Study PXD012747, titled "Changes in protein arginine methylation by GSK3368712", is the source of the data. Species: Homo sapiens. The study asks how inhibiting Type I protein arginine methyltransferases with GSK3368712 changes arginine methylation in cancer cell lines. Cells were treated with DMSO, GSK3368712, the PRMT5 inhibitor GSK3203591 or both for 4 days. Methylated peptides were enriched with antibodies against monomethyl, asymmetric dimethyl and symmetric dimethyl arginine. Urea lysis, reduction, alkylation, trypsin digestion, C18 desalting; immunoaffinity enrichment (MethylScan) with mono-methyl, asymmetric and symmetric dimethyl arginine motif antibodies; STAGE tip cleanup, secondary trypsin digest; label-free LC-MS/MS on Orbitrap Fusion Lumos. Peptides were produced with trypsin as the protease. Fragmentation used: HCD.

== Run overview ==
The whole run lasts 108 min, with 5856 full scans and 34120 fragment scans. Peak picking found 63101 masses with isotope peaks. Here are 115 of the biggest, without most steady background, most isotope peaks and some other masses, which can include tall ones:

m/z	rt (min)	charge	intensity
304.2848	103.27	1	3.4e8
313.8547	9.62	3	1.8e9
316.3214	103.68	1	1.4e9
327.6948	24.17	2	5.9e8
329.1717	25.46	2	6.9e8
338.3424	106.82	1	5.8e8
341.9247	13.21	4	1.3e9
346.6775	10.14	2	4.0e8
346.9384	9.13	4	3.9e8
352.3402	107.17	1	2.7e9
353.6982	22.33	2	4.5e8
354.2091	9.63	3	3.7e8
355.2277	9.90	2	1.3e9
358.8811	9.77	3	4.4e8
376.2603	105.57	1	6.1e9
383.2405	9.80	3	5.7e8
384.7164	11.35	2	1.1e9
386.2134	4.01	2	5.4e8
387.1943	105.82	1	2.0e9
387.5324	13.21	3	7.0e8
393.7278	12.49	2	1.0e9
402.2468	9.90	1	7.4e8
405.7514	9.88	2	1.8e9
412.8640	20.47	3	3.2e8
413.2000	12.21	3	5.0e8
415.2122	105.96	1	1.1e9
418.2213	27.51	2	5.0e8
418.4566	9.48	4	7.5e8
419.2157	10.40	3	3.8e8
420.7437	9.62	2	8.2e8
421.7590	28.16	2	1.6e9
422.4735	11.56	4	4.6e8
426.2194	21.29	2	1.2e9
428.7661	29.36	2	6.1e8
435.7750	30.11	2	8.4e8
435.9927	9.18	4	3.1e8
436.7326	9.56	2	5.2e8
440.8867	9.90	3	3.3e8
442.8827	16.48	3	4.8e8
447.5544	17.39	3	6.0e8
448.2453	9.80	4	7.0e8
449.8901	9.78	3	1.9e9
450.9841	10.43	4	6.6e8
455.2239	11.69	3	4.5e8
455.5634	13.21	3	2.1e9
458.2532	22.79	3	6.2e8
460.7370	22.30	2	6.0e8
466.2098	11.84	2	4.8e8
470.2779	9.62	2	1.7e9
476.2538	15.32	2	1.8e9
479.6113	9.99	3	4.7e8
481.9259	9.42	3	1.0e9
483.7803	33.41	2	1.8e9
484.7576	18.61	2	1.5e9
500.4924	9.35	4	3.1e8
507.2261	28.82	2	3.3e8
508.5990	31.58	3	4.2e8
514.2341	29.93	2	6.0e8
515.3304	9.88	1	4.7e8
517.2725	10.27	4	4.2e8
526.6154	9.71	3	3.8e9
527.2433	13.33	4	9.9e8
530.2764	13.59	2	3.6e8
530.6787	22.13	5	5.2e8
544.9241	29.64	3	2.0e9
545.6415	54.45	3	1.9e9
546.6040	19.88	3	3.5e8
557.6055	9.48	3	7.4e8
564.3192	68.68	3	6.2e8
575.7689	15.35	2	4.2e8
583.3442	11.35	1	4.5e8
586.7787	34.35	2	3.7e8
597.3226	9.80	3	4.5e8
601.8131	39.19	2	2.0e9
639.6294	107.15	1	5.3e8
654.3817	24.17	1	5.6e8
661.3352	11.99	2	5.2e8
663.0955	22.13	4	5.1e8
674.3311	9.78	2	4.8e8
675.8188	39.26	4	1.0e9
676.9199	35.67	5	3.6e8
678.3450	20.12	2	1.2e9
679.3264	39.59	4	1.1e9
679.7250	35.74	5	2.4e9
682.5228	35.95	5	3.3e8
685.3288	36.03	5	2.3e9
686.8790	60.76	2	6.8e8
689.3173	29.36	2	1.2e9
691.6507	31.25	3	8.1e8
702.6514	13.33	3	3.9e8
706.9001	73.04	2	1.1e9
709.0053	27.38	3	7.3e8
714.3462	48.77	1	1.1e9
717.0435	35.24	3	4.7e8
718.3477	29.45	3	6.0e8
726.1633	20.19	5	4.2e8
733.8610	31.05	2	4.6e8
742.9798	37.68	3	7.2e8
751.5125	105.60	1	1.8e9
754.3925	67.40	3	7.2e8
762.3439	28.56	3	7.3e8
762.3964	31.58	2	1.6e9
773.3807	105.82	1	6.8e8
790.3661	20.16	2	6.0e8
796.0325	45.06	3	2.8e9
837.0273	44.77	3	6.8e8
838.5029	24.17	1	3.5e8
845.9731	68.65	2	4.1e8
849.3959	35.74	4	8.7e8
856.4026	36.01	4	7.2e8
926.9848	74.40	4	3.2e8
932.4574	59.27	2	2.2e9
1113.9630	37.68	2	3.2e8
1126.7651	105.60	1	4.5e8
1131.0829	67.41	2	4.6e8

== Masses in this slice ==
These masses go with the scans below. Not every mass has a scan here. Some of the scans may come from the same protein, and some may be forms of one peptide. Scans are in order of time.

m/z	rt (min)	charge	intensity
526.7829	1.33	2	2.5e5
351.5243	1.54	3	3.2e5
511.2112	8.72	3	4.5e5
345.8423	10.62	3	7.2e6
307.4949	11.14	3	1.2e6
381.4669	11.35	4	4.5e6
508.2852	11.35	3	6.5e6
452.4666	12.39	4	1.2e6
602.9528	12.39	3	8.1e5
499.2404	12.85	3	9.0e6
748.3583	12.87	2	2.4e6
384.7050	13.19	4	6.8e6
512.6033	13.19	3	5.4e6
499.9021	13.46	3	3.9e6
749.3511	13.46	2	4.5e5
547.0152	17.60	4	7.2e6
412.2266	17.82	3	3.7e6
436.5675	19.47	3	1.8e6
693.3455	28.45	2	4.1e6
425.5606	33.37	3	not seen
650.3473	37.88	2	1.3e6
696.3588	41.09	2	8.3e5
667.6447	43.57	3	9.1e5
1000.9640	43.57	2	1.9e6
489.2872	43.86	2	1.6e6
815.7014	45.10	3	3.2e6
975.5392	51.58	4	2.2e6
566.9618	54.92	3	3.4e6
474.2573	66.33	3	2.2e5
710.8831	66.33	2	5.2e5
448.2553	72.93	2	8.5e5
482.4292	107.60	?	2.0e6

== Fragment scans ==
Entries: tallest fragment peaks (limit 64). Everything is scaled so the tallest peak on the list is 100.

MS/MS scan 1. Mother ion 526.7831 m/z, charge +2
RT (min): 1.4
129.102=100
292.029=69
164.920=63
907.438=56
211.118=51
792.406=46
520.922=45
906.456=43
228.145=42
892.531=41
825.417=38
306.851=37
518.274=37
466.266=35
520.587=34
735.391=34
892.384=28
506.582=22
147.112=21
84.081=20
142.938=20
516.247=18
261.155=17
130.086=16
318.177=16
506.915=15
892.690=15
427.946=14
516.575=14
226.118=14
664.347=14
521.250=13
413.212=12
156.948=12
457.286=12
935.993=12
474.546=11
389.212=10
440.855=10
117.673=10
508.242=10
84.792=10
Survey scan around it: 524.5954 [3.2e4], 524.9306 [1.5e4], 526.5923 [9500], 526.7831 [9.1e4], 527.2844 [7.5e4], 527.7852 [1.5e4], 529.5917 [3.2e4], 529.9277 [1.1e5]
Annotated peaks: 147.112 -> y(1) +K; 261.155 -> y(2) +N; 318.177 -> y(3) +G; 389.212 -> y(4) +A; 825.417 -> y(9); 413.212 -> y(9)++; 228.145 -> b(2) +AR; 664.347 -> b(7); 735.391 -> b(8) +A; 792.406 -> b(9) +G; 906.456 -> b(10) +N; 129.102 -> y(1)-H2O; 130.086 -> y(1)-NH3; 211.118 -> b(2)-NH3; 518.274 -> precursor-NH3++; 226.118 -> int. GPA; 84.081 -> imm. K-NH3
ID: ARPNGPAAGNK - confident
Source protein: Ras-related protein Rab-5C (RAB5C, P51148)

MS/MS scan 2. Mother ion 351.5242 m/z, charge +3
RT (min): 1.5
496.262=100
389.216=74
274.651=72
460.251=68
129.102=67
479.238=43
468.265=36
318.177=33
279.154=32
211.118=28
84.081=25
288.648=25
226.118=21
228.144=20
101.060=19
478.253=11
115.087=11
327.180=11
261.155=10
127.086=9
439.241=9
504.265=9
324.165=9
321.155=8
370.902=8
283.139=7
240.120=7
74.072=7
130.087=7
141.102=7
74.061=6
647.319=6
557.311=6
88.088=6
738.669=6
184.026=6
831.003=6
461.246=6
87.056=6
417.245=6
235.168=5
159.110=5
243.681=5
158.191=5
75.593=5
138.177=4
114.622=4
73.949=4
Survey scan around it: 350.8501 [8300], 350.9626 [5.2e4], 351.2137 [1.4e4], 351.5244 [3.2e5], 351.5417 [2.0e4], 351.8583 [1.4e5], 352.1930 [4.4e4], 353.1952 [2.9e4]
The same neutral mass as scan 1, in a different charge state and at about the same time. Shared peaks include scan 1's b(2), y(2), y(3) and y(4).
Annotated peaks: 74.061 -> y(1)++ +K; 261.155 -> y(2) +N; 318.177 -> y(3) +G; 389.216 -> y(4) +A; 460.251 -> y(5) +A; 557.311 -> y(6) +P; 279.154 -> y(6)++; 228.144 -> b(2) +AR; 439.241 -> b(4) +PN; 496.262 -> b(5) +G; 129.102 -> y(1)-H2O; 130.087 -> y(1)-NH3; 211.118 -> b(2)-NH3; 478.253 -> b(5)-H2O; 479.238 -> b(5)-NH3; 240.120 -> b(5)-NH3++; 288.648 -> b(6)-NH3++; 647.319 -> b(7)-NH3; 324.165 -> b(7)-NH3++; 468.265 -> a(5); 226.118 -> int. GPA; 84.081 -> imm. K-NH3; 87.056 -> imm. N
ID: ARPNGPAAGNK - confident
Source protein: Ras-related protein Rab-5C (RAB5C, P51148)

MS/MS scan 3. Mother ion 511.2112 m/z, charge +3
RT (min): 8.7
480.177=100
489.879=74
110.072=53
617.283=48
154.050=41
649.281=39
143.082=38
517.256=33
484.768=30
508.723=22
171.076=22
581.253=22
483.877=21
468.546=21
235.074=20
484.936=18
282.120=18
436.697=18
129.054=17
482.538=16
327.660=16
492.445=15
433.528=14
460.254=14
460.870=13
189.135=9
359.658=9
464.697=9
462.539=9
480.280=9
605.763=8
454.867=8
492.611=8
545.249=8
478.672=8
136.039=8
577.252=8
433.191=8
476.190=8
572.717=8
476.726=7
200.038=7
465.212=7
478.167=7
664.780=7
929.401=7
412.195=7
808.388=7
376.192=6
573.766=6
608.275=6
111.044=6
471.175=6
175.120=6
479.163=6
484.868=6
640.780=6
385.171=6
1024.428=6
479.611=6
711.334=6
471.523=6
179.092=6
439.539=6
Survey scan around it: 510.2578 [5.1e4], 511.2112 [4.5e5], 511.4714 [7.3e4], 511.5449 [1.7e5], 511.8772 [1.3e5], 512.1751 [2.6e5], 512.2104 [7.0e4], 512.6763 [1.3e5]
Annotated peaks: 189.135 -> y(1) +R(+14.02); 581.253 -> y(4) +MM(+15.99)N; 359.658 -> y(5)++ +H; 436.697 -> y(7)++ +PG; 929.401 -> y(8) +G; 465.212 -> y(8)++; 508.723 -> y(9)++ +S; 577.252 -> y(10)++ +H; 605.763 -> y(11)++ +G; 649.281 -> y(12)++ +S; 235.074 -> b(2) +SM(+15.99); 476.190 -> b(10)++; 433.191 -> y(3)-NH3; 517.256 -> y(4)-CH4SO; 327.660 -> y(5)-CH4SO++; 711.334 -> y(6)-CH4SO; 808.388 -> y(7)-CH4SO; 476.726 -> y(9)-CH4SO++; 545.249 -> y(10)-CH4SO++; 573.766 -> y(11)-CH4SO++; 617.283 -> y(12)-CH4SO++; 171.076 -> b(2)-CH4SO; 489.879 -> precursor-CH4SO+++; 282.120 -> int. SGH; 110.072 -> imm. H
ID: SM(+15.99)SGHSGPGHMM(+15.99)NR(+14.02) - leaning; SM(+15.99)SGHSGPGHM(+15.99)MNR(+14.02) - doubtful
The doubt is over which residue is modified.
Source protein: Scaffold attachment factor B1 (SAFB, Q15424)

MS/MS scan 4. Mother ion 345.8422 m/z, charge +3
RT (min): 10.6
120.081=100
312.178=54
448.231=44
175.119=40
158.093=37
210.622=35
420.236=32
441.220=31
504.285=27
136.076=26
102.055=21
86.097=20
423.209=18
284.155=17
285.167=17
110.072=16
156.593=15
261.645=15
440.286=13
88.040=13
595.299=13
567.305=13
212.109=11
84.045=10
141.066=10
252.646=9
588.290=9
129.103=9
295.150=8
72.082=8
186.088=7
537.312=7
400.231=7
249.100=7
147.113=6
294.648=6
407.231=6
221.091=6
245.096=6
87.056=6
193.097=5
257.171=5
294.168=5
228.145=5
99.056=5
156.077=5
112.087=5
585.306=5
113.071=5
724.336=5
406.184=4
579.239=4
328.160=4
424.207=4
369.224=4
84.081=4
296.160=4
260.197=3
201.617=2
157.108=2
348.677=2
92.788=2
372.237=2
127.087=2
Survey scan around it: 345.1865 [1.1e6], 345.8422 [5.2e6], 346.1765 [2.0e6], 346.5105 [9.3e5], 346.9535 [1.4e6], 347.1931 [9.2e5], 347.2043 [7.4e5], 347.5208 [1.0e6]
Annotated peaks: 175.119 -> y(1) +R; 312.178 -> y(2) +H; 156.593 -> y(2)++; 441.220 -> y(3) +E; 588.290 -> y(4) +F; 294.648 -> y(4)++; 228.145 -> b(2) +GR(+14.02); 285.167 -> b(3) +G; 448.231 -> b(4) +Y; 595.299 -> b(5) +F; 724.336 -> b(6) +E; 157.108 -> y(1)-H2O; 158.093 -> y(1)-NH3; 294.168 -> y(2)-H2O; 295.150 -> y(2)-NH3; 423.209 -> y(3)-H2O; 212.109 -> y(3)-H2O++; 257.171 -> a(3); 420.236 -> a(4); 567.305 -> a(5); 193.097 -> int. GY-CO; 221.091 -> int. GY; 84.045 -> imm. E-H2O; 102.055 -> imm. E; 110.072 -> imm. H; 112.087 -> imm. R-NH3; 120.081 -> imm. F; 136.076 -> imm. Y
ID: GR(+14.02)GYFEHR - confident
Source protein: Heterogeneous nuclear ribonucleoprotein U-like protein 1 (HNRNPUL1, Q9BUJ2)

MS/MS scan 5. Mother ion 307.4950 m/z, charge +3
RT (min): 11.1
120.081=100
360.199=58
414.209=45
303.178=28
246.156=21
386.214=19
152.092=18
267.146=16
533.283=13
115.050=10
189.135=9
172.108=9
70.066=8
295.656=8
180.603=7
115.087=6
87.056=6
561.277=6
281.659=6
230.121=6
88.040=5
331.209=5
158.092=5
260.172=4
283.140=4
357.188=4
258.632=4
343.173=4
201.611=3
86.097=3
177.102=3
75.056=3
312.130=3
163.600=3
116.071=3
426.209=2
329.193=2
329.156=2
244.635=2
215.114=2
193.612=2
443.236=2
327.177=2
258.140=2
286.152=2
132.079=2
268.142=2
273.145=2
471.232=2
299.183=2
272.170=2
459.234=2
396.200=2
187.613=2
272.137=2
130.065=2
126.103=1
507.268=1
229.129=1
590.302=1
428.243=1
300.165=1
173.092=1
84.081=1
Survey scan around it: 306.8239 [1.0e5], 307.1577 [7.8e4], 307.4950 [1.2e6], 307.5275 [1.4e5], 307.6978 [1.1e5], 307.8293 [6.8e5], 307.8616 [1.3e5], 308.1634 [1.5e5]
Annotated peaks: no assignments
ID: no peptide assigned

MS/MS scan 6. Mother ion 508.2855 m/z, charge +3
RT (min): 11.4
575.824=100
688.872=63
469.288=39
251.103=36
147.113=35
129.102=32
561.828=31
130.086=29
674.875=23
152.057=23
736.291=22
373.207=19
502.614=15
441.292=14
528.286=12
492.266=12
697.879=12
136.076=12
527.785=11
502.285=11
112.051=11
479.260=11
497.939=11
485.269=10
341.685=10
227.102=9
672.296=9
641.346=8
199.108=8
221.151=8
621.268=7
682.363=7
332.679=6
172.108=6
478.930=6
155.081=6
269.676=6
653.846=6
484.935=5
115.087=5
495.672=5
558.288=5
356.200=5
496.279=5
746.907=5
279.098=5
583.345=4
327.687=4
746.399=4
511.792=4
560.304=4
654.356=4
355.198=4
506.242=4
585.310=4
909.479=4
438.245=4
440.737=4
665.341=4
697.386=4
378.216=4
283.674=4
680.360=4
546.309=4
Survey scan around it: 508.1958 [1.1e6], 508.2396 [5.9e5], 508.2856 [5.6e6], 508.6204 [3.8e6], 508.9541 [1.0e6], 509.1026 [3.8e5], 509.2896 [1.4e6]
Annotated peaks: 147.113 -> y(1) +K; 373.207 -> y(3) +PE; 558.288 -> y(5) +GQ; 479.260 -> y(9)++; 527.785 -> y(10)++ +P; 641.346 -> y(13)++ +GGI; 356.200 -> b(4); 469.288 -> b(5) +I; 283.674 -> b(6)++ +P; 511.792 -> b(11)++; 575.824 -> b(12)++ +Q; 688.872 -> b(14)++ +PE; 129.102 -> y(1)-H2O; 130.086 -> y(1)-NH3; 355.198 -> y(3)-H2O; 680.360 -> b(14)-NH3++; 441.292 -> a(5); 502.285 -> precursor-H2O+++; 502.614 -> precursor-NH3+++; 155.081 -> int. PG; 199.108 -> int. PE-CO; 227.102 -> int. PE; 528.286 -> y(10)++ 13C
ID: GR(+28.03)GGIPGTGR(+28.03)GQPEK - fairly confident
Source protein: U6 snRNA-associated Sm-like protein LSm4 (LSM4, Q9Y4Z0)

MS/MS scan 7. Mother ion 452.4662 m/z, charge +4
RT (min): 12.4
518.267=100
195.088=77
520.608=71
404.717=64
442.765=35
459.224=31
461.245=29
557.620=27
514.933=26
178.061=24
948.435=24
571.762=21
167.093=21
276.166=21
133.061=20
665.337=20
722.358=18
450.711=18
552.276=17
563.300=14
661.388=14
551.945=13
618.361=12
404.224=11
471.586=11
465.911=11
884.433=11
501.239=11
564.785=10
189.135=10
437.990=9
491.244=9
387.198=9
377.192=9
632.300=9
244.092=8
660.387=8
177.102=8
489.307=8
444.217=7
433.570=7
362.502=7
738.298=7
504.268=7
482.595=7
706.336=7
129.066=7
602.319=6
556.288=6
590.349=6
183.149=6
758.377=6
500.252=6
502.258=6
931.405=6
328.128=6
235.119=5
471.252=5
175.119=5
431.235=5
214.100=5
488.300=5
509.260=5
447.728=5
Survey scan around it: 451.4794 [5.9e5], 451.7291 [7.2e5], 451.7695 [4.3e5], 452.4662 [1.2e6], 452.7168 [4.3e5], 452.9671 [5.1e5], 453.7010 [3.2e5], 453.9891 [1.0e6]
Annotated peaks: 189.135 -> y(1) +R(+14.02); 276.166 -> y(2) +S; 404.224 -> y(3) +Q; 461.245 -> y(4) +G; 518.267 -> y(5) +G; 665.337 -> y(6) +F; 722.358 -> y(7) +G; 195.088 -> b(2) +GH; 377.192 -> b(8)++; 450.711 -> b(9)++ +M(+15.99); 362.502 -> b(11)+++ +QG; 571.762 -> b(12)++ +G; 387.198 -> y(3)-NH3; 444.217 -> y(4)-NH3; 500.252 -> y(5)-H2O; 501.239 -> y(5)-NH3; 167.093 -> a(2)
ID: GHPIPHGGM(+15.99)QGGFGGQSR(+14.02) - confident
Source protein: Scaffold attachment factor B1 (SAFB, Q15424)

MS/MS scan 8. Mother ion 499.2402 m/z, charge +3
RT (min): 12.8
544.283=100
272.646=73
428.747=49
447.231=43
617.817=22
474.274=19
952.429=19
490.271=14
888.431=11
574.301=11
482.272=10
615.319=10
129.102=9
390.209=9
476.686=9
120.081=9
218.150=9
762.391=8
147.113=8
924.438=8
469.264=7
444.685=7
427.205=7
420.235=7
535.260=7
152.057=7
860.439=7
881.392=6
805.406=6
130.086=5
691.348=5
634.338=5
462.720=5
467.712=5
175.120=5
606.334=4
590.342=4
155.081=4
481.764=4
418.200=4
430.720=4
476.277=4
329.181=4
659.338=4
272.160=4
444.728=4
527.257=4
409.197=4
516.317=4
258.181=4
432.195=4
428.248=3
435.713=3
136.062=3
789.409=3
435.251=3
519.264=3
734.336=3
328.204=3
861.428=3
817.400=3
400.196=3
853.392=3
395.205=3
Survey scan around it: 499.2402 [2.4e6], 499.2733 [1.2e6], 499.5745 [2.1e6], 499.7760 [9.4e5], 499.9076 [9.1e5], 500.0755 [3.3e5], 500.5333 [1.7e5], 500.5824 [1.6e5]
Annotated peaks: 175.120 -> y(1) +R; 390.209 -> y(4) +GAS; 447.231 -> y(5) +G; 544.283 -> y(6) +P; 272.646 -> y(6)++; 615.319 -> y(7) +A; 762.391 -> y(8) +F; 574.301 -> y(12)++; 617.817 -> y(13)++ +S; 881.392 -> b(9); 952.429 -> b(10) +A; 527.257 -> y(6)-NH3; 888.431 -> y(10)-H2O; 817.400 -> b(9)-CH4SO; 432.195 -> b(9)-H2O++; 467.712 -> b(10)-H2O++; 853.392 -> a(9); 924.438 -> a(10); 155.081 -> int. PG; 120.081 -> imm. F
ID: GGM(+15.99)SGR(+28.03)GSFAPGGASR - fairly confident
Source protein: Scaffold attachment factor B1 (SAFB, Q15424)

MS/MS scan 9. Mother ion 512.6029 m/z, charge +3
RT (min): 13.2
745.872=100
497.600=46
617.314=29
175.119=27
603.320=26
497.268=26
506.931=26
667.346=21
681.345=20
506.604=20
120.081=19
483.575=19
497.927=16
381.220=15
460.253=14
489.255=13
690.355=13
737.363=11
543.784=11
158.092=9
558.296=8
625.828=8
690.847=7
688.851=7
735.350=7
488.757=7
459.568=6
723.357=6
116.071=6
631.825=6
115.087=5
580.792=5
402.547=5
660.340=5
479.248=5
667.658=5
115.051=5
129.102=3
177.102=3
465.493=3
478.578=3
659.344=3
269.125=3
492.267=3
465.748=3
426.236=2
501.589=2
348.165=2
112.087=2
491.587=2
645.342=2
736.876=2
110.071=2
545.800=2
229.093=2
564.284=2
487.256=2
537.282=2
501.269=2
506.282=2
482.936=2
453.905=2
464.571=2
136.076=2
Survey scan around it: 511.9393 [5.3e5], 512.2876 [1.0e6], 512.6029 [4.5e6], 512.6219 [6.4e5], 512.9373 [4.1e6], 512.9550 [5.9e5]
Annotated peaks: 175.119 -> y(1) +R; 564.284 -> y(5); 735.350 -> y(8) +GGG; 460.253 -> y(9)++ +R(+28.03); 488.757 -> y(10)++ +G; 115.051 -> b(2) +GG; 229.093 -> b(4) +GG; 617.314 -> b(7) +FR(+28.03)G; 543.784 -> b(13)++; 681.345 -> b(15)++ +FQ; 158.092 -> y(1)-NH3; 489.255 -> y(4)-H2O; 506.604 -> precursor-H2O+++; 506.931 -> precursor-NH3+++; 112.087 -> imm. R-NH3; 120.081 -> imm. F
ID: GGGGFR(+28.03)GR(+28.03)GGGGGFQR - fairly confident
Source protein: Heterogeneous nuclear ribonucleoprotein U-like protein 1 (HNRNPUL1, Q9BUJ2)

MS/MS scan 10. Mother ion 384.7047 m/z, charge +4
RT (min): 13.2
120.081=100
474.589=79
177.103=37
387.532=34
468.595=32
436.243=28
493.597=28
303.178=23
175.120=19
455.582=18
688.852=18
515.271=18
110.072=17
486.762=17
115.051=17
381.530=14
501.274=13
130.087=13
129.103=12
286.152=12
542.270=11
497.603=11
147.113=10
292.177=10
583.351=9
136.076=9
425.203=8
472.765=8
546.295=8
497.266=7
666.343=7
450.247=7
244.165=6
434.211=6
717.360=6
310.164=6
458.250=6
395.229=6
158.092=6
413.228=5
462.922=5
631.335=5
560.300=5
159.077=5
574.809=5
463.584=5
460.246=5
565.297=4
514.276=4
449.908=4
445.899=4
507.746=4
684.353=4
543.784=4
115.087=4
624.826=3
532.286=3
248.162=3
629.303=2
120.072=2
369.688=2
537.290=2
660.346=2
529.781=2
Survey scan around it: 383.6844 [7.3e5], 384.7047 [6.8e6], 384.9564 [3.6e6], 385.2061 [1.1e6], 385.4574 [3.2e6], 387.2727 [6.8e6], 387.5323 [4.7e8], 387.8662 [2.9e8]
The same neutral mass as scan 9, in a different charge state and at about the same time. Shared peaks include scan 9's b(2), b(13)++, y(1) and y(9)++.
Annotated peaks: 175.120 -> y(1) +R; 303.178 -> y(2) +Q; 450.247 -> y(3) +F; 460.246 -> y(9)++; 455.582 -> y(13)+++; 474.589 -> y(14)+++ +G; 493.597 -> y(15)+++ +G; 115.051 -> b(2) +GG; 560.300 -> b(6); 458.250 -> b(10)++; 486.762 -> b(11)++ +G; 515.271 -> b(12)++ +G; 543.784 -> b(13)++ +G; 158.092 -> y(1)-NH3; 286.152 -> y(2)-NH3; 120.081 -> imm. F
ID: GGGGFR(+28.03)GR(+28.03)GGGGGFQR - leaning
Source protein: Heterogeneous nuclear ribonucleoprotein U-like protein 1 (HNRNPUL1, Q9BUJ2), if the peptide is right

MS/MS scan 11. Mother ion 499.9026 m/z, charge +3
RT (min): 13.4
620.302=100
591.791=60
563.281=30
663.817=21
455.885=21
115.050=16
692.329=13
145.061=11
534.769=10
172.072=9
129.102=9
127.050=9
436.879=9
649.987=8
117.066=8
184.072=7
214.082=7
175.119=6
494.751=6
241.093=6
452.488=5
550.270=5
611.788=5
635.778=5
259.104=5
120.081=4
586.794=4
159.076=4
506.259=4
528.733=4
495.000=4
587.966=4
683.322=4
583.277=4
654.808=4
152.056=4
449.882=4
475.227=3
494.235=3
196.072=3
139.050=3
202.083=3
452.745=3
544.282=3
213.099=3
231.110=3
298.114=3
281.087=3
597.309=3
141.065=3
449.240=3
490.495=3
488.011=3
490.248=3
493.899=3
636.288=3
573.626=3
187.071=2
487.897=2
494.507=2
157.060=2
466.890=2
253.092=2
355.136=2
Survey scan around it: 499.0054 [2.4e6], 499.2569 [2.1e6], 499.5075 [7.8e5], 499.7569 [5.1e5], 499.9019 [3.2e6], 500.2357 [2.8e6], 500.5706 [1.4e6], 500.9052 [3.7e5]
Annotated peaks: 175.119 -> y(1) +R; 550.270 -> y(5); 449.240 -> y(7)++ +YR(+28.03); 506.259 -> y(8)++ +N; 534.769 -> y(9)++ +G; 563.281 -> y(10)++ +G; 591.791 -> y(11)++ +G; 620.302 -> y(12)++ +G; 663.817 -> y(13)++ +S; 692.329 -> y(14)++ +G; 115.050 -> b(2) +GG; 172.072 -> b(3) +G; 259.104 -> b(4) +S; 583.277 -> y(11)-NH3++; 611.788 -> y(12)-NH3++; 654.808 -> y(13)-H2O++; 683.322 -> y(14)-H2O++; 241.093 -> b(4)-H2O; 298.114 -> b(5)-H2O; 355.136 -> b(6)-H2O; 231.110 -> a(4); 493.899 -> precursor-H2O+++; 117.066 -> int. GS-CO; 127.050 -> int. GS-H2O; 145.061 -> int. GS; 184.072 -> int. GGS-H2O; 202.083 -> int. GGS; 120.081 -> imm. F; 494.235 -> precursor-H2O+++ 13C
ID: GGGSGGGGNYR(+28.03)GGFNR - fairly confident
Source protein: Heterogeneous nuclear ribonucleoprotein U-like protein 1 (HNRNPUL1, Q9BUJ2)

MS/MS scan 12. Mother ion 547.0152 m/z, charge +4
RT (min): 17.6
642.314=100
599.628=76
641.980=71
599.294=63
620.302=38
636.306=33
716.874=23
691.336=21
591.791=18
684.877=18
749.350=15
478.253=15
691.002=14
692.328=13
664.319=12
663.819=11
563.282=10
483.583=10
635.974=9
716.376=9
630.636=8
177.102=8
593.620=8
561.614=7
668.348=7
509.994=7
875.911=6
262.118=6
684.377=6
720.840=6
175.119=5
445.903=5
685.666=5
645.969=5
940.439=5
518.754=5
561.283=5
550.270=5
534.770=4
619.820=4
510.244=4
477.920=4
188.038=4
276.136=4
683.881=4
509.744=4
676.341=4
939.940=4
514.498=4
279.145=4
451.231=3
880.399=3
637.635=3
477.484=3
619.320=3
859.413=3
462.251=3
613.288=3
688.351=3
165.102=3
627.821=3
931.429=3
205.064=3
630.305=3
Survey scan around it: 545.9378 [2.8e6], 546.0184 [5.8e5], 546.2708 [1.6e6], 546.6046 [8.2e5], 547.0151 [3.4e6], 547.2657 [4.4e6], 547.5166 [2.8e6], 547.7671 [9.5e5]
Against scan 11, the neutral mass is about 687.35 Da heavier. The peaks in common include that scan's y(1), y(5), y(9)++, y(10)++, y(11)++, y(12)++, y(13)++ and y(14)++. Moved by the same mass: that scan's b(3) to 859.413 (b(9) here).
Annotated peaks: 175.119 -> y(1) +R; 550.270 -> y(5); 534.770 -> y(9)++; 563.282 -> y(10)++ +G; 591.791 -> y(11)++ +G; 620.302 -> y(12)++ +G; 663.819 -> y(13)++ +S; 692.328 -> y(14)++ +G; 720.840 -> y(15)++ +G; 749.350 -> y(16)++ +G; 561.283 -> y(17)+++ +R(+28.03); 599.294 -> y(18)+++ +N; 641.980 -> y(19)+++ +Q; 691.002 -> y(20)+++ +F; 262.118 -> b(3) +GGF; 688.351 -> b(6) +QNR(+28.03); 859.413 -> b(9) +GGG; 939.940 -> b(20)-H2O++; 940.439 -> b(20)-NH3++; 561.614 -> y(17)+++ 13C; 599.628 -> y(18)+++ 13C; 642.314 -> y(19)+++ 13C; 664.319 -> y(13)++ 13C; 691.336 -> y(20)+++ 13C
ID: GGFQNR(+28.03)GGGSGGGGNYR(+28.03)GGFNR - fairly confident
Source protein: Heterogeneous nuclear ribonucleoprotein U-like protein 1 (HNRNPUL1, Q9BUJ2)

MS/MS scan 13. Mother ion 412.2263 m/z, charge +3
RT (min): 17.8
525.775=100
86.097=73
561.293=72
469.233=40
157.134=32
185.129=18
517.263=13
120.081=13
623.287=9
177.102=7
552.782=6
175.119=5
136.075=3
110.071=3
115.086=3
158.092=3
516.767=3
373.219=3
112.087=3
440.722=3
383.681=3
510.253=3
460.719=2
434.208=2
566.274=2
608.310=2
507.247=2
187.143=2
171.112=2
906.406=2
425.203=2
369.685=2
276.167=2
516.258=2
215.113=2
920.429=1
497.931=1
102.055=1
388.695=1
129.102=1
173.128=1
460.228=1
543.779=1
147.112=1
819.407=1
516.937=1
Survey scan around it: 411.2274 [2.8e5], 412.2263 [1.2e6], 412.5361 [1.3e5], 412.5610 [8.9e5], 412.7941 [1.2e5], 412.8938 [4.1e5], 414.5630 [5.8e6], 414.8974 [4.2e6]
Annotated peaks: 175.119 -> y(1) +R; 623.287 -> y(6); 440.722 -> y(8)++ +SR(+14.02); 469.233 -> y(9)++ +G; 525.775 -> y(10)++ +L; 561.293 -> y(11)++ +A; 185.129 -> b(2) +LA; 158.092 -> y(1)-NH3; 215.113 -> y(2)-NH3; 388.695 -> y(7)-NH3++; 920.429 -> y(9)-NH3; 460.228 -> y(9)-H2O++; 460.719 -> y(9)-NH3++; 516.767 -> y(10)-H2O++; 517.263 -> y(10)-NH3++; 552.782 -> y(11)-NH3++; 157.134 -> a(2); 171.112 -> int. LG; 86.097 -> imm. L/I; 112.087 -> imm. R-NH3; 136.075 -> imm. Y
ID: LALGSR(+14.02)GGYNGR - confident
Source protein: Zinc finger SWIM domain-containing protein 8 (ZSWIM8, A7E2V4)

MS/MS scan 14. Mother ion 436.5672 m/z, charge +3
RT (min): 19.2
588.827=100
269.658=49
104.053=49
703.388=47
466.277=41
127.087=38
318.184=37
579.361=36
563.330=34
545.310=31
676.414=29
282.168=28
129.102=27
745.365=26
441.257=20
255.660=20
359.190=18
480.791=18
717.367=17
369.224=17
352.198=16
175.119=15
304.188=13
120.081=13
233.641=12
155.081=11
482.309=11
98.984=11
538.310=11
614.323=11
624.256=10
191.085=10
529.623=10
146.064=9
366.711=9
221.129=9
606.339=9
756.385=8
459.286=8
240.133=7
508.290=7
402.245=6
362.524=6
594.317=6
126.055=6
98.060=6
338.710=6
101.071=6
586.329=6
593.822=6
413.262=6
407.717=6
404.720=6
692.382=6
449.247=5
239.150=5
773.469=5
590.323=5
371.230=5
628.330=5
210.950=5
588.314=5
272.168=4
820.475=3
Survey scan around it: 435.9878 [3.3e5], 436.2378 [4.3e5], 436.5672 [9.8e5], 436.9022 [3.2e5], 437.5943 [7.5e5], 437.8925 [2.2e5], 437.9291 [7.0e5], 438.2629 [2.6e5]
Annotated peaks: 175.119 -> y(1) +R; 272.168 -> y(2) +P; 369.224 -> y(3) +P; 466.277 -> y(4) +P; 233.641 -> y(4)++; 563.330 -> y(5) +P; 282.168 -> y(5)++; 676.414 -> y(6) +L; 338.710 -> y(6)++; 480.791 -> y(9)++ +GR(+14.02)G; 545.310 -> y(10)++ +E; 588.827 -> y(11)++ +S; 745.365 -> b(7); 352.198 -> y(3)-NH3; 449.247 -> y(4)-NH3; 191.085 -> a(2); 717.367 -> a(7); 104.053 -> imm. M
ID: MSEGR(+14.02)GLPPPPR - confident
Source protein: Scaffold attachment factor B1 (SAFB, Q15424)

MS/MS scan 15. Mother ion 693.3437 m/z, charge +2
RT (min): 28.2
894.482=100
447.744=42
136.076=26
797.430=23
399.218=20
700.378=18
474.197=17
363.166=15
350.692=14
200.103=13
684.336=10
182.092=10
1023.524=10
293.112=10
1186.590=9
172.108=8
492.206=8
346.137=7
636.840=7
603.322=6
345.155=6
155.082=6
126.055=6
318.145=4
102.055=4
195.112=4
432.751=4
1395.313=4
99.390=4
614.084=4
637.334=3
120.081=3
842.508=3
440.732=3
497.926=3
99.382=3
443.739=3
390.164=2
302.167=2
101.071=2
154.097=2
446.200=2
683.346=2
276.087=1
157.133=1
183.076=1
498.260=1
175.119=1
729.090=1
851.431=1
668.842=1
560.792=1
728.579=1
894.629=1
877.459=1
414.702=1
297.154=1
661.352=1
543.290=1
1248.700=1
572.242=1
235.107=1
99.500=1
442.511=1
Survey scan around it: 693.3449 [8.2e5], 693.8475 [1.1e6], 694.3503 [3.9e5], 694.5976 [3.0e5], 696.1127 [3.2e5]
Annotated peaks: 175.119 -> y(1) +R; 603.322 -> y(5); 700.378 -> y(6) +P; 350.692 -> y(6)++; 797.430 -> y(7) +P; 399.218 -> y(7)++; 894.482 -> y(8) +P; 447.744 -> y(8)++; 1023.524 -> y(9) +E; 1186.590 -> y(10) +Y; 200.103 -> b(2) +QA; 363.166 -> b(3) +Y; 492.206 -> b(4) +E; 683.346 -> y(6)-NH3; 877.459 -> y(8)-NH3; 182.092 -> b(2)-H2O; 183.076 -> b(2)-NH3; 345.155 -> b(3)-H2O; 346.137 -> b(3)-NH3; 474.197 -> b(4)-H2O; 101.071 -> a(1); 172.108 -> a(2); 684.336 -> precursor-H2O++; 195.112 -> int. PP; 235.107 -> int. AY; 293.112 -> int. YE; 390.164 -> int. YEP; 102.055 -> imm. E; 136.076 -> imm. Y
ID: QAYEPPPPPAYR - confident
Source protein: Thyroid receptor-interacting protein 6 (TRIP6, Q15654)

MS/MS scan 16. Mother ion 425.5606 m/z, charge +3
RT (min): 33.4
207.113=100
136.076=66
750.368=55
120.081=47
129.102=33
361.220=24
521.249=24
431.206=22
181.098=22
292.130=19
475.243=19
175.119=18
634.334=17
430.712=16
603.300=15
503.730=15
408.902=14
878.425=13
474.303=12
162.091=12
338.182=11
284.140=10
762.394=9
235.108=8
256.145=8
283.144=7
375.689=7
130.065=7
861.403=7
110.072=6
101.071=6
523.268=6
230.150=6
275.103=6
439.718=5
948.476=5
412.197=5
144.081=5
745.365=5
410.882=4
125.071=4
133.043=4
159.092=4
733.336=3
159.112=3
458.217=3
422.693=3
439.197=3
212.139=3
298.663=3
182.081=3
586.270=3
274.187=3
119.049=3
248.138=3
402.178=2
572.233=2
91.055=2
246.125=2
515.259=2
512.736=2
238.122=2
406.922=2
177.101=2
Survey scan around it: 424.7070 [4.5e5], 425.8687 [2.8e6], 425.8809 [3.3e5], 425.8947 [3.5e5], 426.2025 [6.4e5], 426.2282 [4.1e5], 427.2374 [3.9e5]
Annotated peaks: 175.119 -> y(1) +R; 274.187 -> y(2) +V; 361.220 -> y(3) +S; 474.303 -> y(4) +L; 634.334 -> y(5) +C(+57.02); 762.394 -> y(6) +Q; 948.476 -> y(7) +W; 523.268 -> y(8)++ +P; 230.150 -> b(2) +TK; 745.365 -> y(6)-NH3; 212.139 -> b(2)-H2O; 248.138 -> b(4)-H2O++; 101.071 -> imm. Q; 133.043 -> imm. C(cam); 159.092 -> imm. W
ID: TKPWQC(+57.02)LSVR - fairly confident
Source protein: tRNA (guanine-N(7)-)-methyltransferase non-catalytic subunit WDR4 (WDR4, P57081)
Further peaks fit a co-eluting peptide: SFYQFQHYR [z=3] - 235.108 -> b(2); 338.182 -> y(2); 475.243 -> y(3); 603.300 -> y(4); 750.368 -> y(5); 878.425 -> y(6)

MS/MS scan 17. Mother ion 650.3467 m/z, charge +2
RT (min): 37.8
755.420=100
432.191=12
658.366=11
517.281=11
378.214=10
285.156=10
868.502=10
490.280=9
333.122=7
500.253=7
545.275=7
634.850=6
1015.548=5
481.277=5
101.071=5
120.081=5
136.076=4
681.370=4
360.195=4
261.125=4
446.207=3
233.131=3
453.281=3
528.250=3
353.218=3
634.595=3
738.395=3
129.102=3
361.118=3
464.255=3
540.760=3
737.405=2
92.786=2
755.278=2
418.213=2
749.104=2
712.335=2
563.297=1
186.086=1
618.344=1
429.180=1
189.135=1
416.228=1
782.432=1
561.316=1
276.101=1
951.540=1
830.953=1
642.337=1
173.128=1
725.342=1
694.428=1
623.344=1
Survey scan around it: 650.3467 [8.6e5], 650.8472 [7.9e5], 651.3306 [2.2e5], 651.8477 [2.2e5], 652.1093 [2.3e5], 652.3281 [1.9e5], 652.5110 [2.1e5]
Annotated peaks: 189.135 -> y(1) +R(+14.02); 490.280 -> y(4) +PGF; 561.316 -> y(5) +A; 658.366 -> y(6) +P; 755.420 -> y(7) +P; 378.214 -> y(7)++; 868.502 -> y(8) +L; 1015.548 -> y(9) +M(+15.99); 285.156 -> b(3) +VGQ; 432.191 -> b(4) +M(+15.99); 545.275 -> b(5) +L; 738.395 -> y(7)-NH3; 951.540 -> y(9)-CH4SO; 481.277 -> b(5)-CH4SO; 528.250 -> b(5)-NH3; 129.102 -> a(2); 517.281 -> a(5); 618.344 -> precursor-CH4SO++; 186.086 -> int. GQ; 233.131 -> int. M(+15.99)L-CO; 261.125 -> int. M(+15.99)L; 276.101 -> int. QM(+15.99); 333.122 -> int. GQM(+15.99); 446.207 -> int. GQM(+15.99)L; 101.071 -> imm. Q; 120.081 -> imm. F
ID: VGQM(+15.99)LPPAPGFR(+14.02) - confident
Source protein: Protein PAT1 homolog 1 (PATL1, Q86TB9)

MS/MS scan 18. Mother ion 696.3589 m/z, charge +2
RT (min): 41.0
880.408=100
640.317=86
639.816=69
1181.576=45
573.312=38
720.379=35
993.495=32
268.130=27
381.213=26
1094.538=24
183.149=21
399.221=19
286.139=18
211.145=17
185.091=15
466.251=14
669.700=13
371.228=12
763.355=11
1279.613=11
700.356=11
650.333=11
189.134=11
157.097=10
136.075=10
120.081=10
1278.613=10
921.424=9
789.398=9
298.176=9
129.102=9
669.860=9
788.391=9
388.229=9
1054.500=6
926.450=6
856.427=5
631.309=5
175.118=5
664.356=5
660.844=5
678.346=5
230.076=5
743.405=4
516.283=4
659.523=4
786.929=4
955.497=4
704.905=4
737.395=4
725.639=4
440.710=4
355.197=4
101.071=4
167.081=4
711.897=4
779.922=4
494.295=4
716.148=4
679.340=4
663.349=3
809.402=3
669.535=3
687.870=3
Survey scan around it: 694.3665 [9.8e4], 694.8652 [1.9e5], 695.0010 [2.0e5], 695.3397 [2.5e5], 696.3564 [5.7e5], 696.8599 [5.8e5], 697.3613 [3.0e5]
Annotated peaks: 189.134 -> y(1) +R(+14.02); 388.229 -> y(4) +GAA; 516.283 -> y(5) +Q; 573.312 -> y(6) +G; 720.379 -> y(7) +F; 880.408 -> y(8) +C(+57.02); 440.710 -> y(8)++; 993.495 -> y(9) +I; 1094.538 -> y(10) +T; 1181.576 -> y(11) +S; 1278.613 -> y(12) +P; 639.816 -> y(12)++; 211.145 -> b(2) +IP; 298.176 -> b(3) +S; 399.221 -> b(4) +T; 631.309 -> y(12)-NH3++; 381.213 -> b(4)-H2O; 494.295 -> b(5)-H2O; 183.149 -> a(2); 371.228 -> a(4); 157.097 -> int. PS-CO; 167.081 -> int. PS-H2O; 185.091 -> int. PS; 268.130 -> int. PST-H2O; 286.139 -> int. PST; 101.071 -> imm. Q; 120.081 -> imm. F; 640.317 -> y(12)++ 13C; 1279.613 -> y(12) 13C
ID: IPSTIC(+57.02)FGQGAAR(+14.02) - confident
Source protein: Zinc finger protein 511 (ZNF511, Q8NB15)

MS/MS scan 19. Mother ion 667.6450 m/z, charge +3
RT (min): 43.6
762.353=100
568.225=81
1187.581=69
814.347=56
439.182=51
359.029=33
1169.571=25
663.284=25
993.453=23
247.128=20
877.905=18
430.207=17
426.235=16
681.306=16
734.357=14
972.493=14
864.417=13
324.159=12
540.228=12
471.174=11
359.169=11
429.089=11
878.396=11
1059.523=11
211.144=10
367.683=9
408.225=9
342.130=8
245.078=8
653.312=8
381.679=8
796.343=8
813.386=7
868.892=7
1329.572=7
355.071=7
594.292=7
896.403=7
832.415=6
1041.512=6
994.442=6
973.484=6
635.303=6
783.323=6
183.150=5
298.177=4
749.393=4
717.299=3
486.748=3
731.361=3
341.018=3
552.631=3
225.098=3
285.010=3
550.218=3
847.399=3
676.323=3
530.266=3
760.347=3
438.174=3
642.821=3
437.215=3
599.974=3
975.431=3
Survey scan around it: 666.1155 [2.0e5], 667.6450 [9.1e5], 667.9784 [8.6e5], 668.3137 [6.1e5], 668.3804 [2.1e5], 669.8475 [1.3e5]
Annotated peaks: 247.128 -> y(2) +LD; 717.299 -> y(6); 814.347 -> y(7) +P; 438.174 -> b(5); 663.284 -> b(7) +PQ; 762.353 -> b(8) +V; 381.679 -> b(8)++; 430.207 -> b(9)++ +P; 972.493 -> b(10) +L; 486.748 -> b(10)++; 1059.523 -> b(11) +S; 530.266 -> b(11)++; 1187.581 -> b(12) +Q; 594.292 -> b(12)++; 642.821 -> b(13)++ +P; 813.386 -> b(16)++ +PED; 877.905 -> b(17)++ +E; 796.343 -> y(7)-H2O; 1041.512 -> b(11)-H2O; 1169.571 -> b(12)-H2O; 868.892 -> b(17)-H2O++; 734.357 -> a(8); 183.150 -> int. PL-CO; 211.144 -> int. PL; 245.078 -> int. ED; 298.177 -> int. PLS; 342.130 -> int. PED; 426.235 -> int. PLSQ; 439.182 -> int. PPED; 471.174 -> int. PEDE; 568.225 -> int. PPEDE; 681.306 -> int. PPEDEL
ID: GGEHGPQVPLSQPPEDELD - confident
Source protein: Thyroid receptor-interacting protein 6 (TRIP6, Q15654)

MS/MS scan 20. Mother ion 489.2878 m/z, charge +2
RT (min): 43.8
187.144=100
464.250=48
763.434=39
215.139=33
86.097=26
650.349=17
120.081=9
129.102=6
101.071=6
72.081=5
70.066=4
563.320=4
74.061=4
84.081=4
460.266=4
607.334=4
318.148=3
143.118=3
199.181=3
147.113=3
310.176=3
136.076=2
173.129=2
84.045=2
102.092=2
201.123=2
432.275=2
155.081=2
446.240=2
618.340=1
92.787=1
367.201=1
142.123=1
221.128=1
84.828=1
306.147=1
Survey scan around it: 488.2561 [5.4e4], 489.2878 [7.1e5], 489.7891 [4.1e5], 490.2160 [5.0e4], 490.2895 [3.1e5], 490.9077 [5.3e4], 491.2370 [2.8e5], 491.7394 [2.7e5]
Annotated peaks: 147.113 -> y(1) +K; 310.176 -> y(2) +Y; 367.201 -> y(3) +G; 464.250 -> y(4) +P; 563.320 -> y(5) +V; 650.349 -> y(6) +S; 763.434 -> y(7) +L; 215.139 -> b(2) +TL; 129.102 -> y(1)-H2O; 446.240 -> y(4)-H2O; 74.061 -> a(1); 187.144 -> a(2); 155.081 -> int. PG; 173.129 -> int. LS-CO; 201.123 -> int. LS; 318.148 -> int. PGY; 70.066 -> imm. P; 72.081 -> imm. V; 84.081 -> imm. K-NH3; 86.097 -> imm. L/I; 136.076 -> imm. Y
ID: TLLSVPGYK - confident
Source protein: Valine--tRNA ligase (VARS1, P26640)

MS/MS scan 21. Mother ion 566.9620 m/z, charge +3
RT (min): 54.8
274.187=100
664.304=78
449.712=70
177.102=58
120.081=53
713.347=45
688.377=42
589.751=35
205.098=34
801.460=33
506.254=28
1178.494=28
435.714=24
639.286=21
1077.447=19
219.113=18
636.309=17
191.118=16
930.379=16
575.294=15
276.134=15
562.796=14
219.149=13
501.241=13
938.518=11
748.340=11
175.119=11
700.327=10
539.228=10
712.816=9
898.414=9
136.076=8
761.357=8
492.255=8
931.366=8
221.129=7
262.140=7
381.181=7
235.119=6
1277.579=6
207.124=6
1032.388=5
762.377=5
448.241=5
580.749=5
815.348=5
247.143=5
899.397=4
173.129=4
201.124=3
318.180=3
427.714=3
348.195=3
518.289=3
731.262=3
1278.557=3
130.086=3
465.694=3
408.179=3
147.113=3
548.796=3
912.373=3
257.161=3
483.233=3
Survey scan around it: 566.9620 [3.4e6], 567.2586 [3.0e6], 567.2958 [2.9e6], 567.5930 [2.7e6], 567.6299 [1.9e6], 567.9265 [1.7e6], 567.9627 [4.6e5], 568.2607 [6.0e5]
Annotated peaks: 175.119 -> y(1) +R; 274.187 -> y(2) +V; 575.294 -> y(4) +WD; 688.377 -> y(5) +L; 801.460 -> y(6) +L; 938.518 -> y(7) +H; 518.289 -> y(8)++ +P; 501.241 -> b(5); 664.304 -> b(6) +Y; 761.357 -> b(7) +P; 381.181 -> b(7)++; 898.414 -> b(8) +H; 449.712 -> b(8)++; 506.254 -> b(9)++ +L; 562.796 -> b(10)++ +L; 713.347 -> b(12)++ +WD; 257.161 -> y(2)-NH3; 483.233 -> b(5)-H2O; 636.309 -> a(6); 207.124 -> int. PH-CO; 235.119 -> int. PH; 136.076 -> imm. Y
ID: (+42.01)-SR(+14.02)GGSYPHLLWDVR - confident
Source protein: DDB1- and CUL4-associated factor 6 (DCAF6, Q58WW2)
Further peaks fit a co-eluting peptide: GFAFVTFDDHDSVDK [z=3] - 147.113 -> y(1); 205.098 -> b(2); 262.140 -> y(2); 276.134 -> b(3); 448.241 -> y(4); 700.327 -> y(6); 815.348 -> y(7); 930.379 -> y(8); 1077.447 -> y(9); 1178.494 -> y(10)

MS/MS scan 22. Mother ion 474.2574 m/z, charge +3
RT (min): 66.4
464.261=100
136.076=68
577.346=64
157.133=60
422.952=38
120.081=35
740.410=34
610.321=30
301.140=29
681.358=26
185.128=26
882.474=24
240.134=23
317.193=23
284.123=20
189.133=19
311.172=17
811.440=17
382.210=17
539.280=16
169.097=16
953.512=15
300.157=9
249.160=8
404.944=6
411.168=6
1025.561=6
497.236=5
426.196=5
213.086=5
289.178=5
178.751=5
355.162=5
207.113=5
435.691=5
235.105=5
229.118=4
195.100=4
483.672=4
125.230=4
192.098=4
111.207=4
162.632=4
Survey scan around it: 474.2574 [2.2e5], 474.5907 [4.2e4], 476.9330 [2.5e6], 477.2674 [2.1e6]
Annotated peaks: 189.133 -> y(1) +R(+14.02); 317.193 -> y(2) +Q; 464.261 -> y(3) +F; 577.346 -> y(4) +L; 289.178 -> y(4)++; 740.410 -> y(5) +Y; 811.440 -> y(6) +A; 882.474 -> y(7) +A; 953.512 -> y(8) +A; 185.128 -> b(2) +AL; 300.157 -> b(3) +D; 539.280 -> b(6) +PAA; 610.321 -> b(7) +A; 681.358 -> b(8) +A; 157.133 -> a(2); 169.097 -> int. PA; 213.086 -> int. DP; 229.118 -> int. LD; 240.134 -> int. PAA; 284.123 -> int. DPA; 311.172 -> int. PAAA; 355.162 -> int. DPAA; 382.210 -> int. PAAAA; 120.081 -> imm. F; 136.076 -> imm. Y
ID: ALDPAAAAYLFQR(+14.02) - confident
Source protein: Nuclear receptor corepressor 1 (NCOR1, O75376)

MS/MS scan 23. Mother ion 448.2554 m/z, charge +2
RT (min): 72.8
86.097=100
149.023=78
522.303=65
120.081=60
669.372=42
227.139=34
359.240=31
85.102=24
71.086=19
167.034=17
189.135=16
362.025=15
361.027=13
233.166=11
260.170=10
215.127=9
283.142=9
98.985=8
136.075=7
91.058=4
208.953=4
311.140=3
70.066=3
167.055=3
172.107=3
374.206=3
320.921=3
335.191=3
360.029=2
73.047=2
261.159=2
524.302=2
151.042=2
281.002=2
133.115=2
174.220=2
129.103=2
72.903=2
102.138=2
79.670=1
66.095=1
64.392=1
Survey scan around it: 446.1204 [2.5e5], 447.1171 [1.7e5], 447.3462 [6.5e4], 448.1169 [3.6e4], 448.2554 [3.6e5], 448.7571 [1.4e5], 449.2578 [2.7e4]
Annotated peaks: 189.135 -> y(1) +R(+14.02); 260.170 -> y(2) +A; 359.240 -> y(3) +V; 522.303 -> y(4) +Y; 669.372 -> y(5) +F; 335.191 -> y(5)++; 227.139 -> b(2) +(+42.01)-AL; 374.206 -> b(3) +F; 172.107 -> y(1)-NH3; 233.166 -> int. LF-CO; 261.159 -> int. LF; 283.142 -> int. FY-CO; 311.140 -> int. FY; 86.097 -> imm. L/I; 120.081 -> imm. F; 136.075 -> imm. Y
ID: (+42.01)-ALFYVAR(+14.02) - confident
Source protein: ATP-dependent RNA helicase DDX51 (DDX51, Q8N8A6)

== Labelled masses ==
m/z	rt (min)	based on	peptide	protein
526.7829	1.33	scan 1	ARPNGPAAGNK	RAB5C
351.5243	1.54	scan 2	ARPNGPAAGNK	RAB5C
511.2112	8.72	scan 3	SM(+15.99)SGHSGPGHMM(+15.99)NR(+14.02) (site uncertain)	SAFB
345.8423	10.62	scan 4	GR(+14.02)GYFEHR	HNRNPUL1
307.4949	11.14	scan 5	no label	-
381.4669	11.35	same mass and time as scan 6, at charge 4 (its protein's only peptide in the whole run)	GR(+28.03)GGIPGTGR(+28.03)GQPEK	LSM4 (rests on one peptide)
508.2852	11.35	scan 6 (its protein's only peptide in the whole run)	GR(+28.03)GGIPGTGR(+28.03)GQPEK	LSM4 (rests on one peptide)
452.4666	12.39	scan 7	GHPIPHGGM(+15.99)QGGFGGQSR(+14.02)	SAFB
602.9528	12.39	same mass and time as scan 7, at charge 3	GHPIPHGGM(+15.99)QGGFGGQSR(+14.02)	SAFB
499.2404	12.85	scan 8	GGM(+15.99)SGR(+28.03)GSFAPGGASR	SAFB
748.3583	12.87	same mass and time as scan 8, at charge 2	GGM(+15.99)SGR(+28.03)GSFAPGGASR	SAFB
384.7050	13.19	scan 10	GGGGFR(+28.03)GR(+28.03)GGGGGFQR (uncertain)	HNRNPUL1, if the peptide is right
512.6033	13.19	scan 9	GGGGFR(+28.03)GR(+28.03)GGGGGFQR	HNRNPUL1
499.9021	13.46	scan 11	GGGSGGGGNYR(+28.03)GGFNR	HNRNPUL1
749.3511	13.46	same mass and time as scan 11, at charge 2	GGGSGGGGNYR(+28.03)GGFNR	HNRNPUL1
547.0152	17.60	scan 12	GGFQNR(+28.03)GGGSGGGGNYR(+28.03)GGFNR	HNRNPUL1
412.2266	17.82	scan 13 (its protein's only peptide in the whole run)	LALGSR(+14.02)GGYNGR	ZSWIM8 (rests on one peptide)
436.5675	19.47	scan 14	MSEGR(+14.02)GLPPPPR	SAFB
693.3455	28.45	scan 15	QAYEPPPPPAYR	TRIP6
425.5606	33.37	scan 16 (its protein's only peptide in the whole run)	TKPWQC(+57.02)LSVR	WDR4 (rests on one peptide)
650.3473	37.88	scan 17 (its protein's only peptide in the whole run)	VGQM(+15.99)LPPAPGFR(+14.02)	PATL1 (rests on one peptide)
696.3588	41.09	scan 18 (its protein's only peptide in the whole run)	IPSTIC(+57.02)FGQGAAR(+14.02)	ZNF511 (rests on one peptide)
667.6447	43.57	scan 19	GGEHGPQVPLSQPPEDELD	TRIP6
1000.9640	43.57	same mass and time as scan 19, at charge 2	GGEHGPQVPLSQPPEDELD	TRIP6
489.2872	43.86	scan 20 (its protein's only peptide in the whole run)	TLLSVPGYK	VARS1 (rests on one peptide)
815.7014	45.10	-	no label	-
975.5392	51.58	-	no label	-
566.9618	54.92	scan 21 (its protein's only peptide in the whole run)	(+42.01)-SR(+14.02)GGSYPHLLWDVR	DCAF6 (rests on one peptide)
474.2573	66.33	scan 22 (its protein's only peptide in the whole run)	ALDPAAAAYLFQR(+14.02)	NCOR1 (rests on one peptide)
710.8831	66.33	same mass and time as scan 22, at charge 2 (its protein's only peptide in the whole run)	ALDPAAAAYLFQR(+14.02)	NCOR1 (rests on one peptide)
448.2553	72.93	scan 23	(+42.01)-ALFYVAR(+14.02)	DDX51
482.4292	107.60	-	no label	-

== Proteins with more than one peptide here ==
- Scans 3, 7, 8 and 14: 4 peptides of Scaffold attachment factor B1 (SAFB, Q15424). These scans cover residues 807-818 and 855-902 of its 915 residues.
- Scans 4, 9, 11 and 12: 4 peptides of Heterogeneous nuclear ribonucleoprotein U-like protein 1 (HNRNPUL1, Q9BUJ2). These scans cover residues 180-187, 613-628 and 640-661 of its 856 residues. Scan 10 may belong here too.
- Scans 15 and 19: 2 peptides of Thyroid receptor-interacting protein 6 (TRIP6, Q15654). These scans cover residues 121-132 and 239-257 of its 476 residues.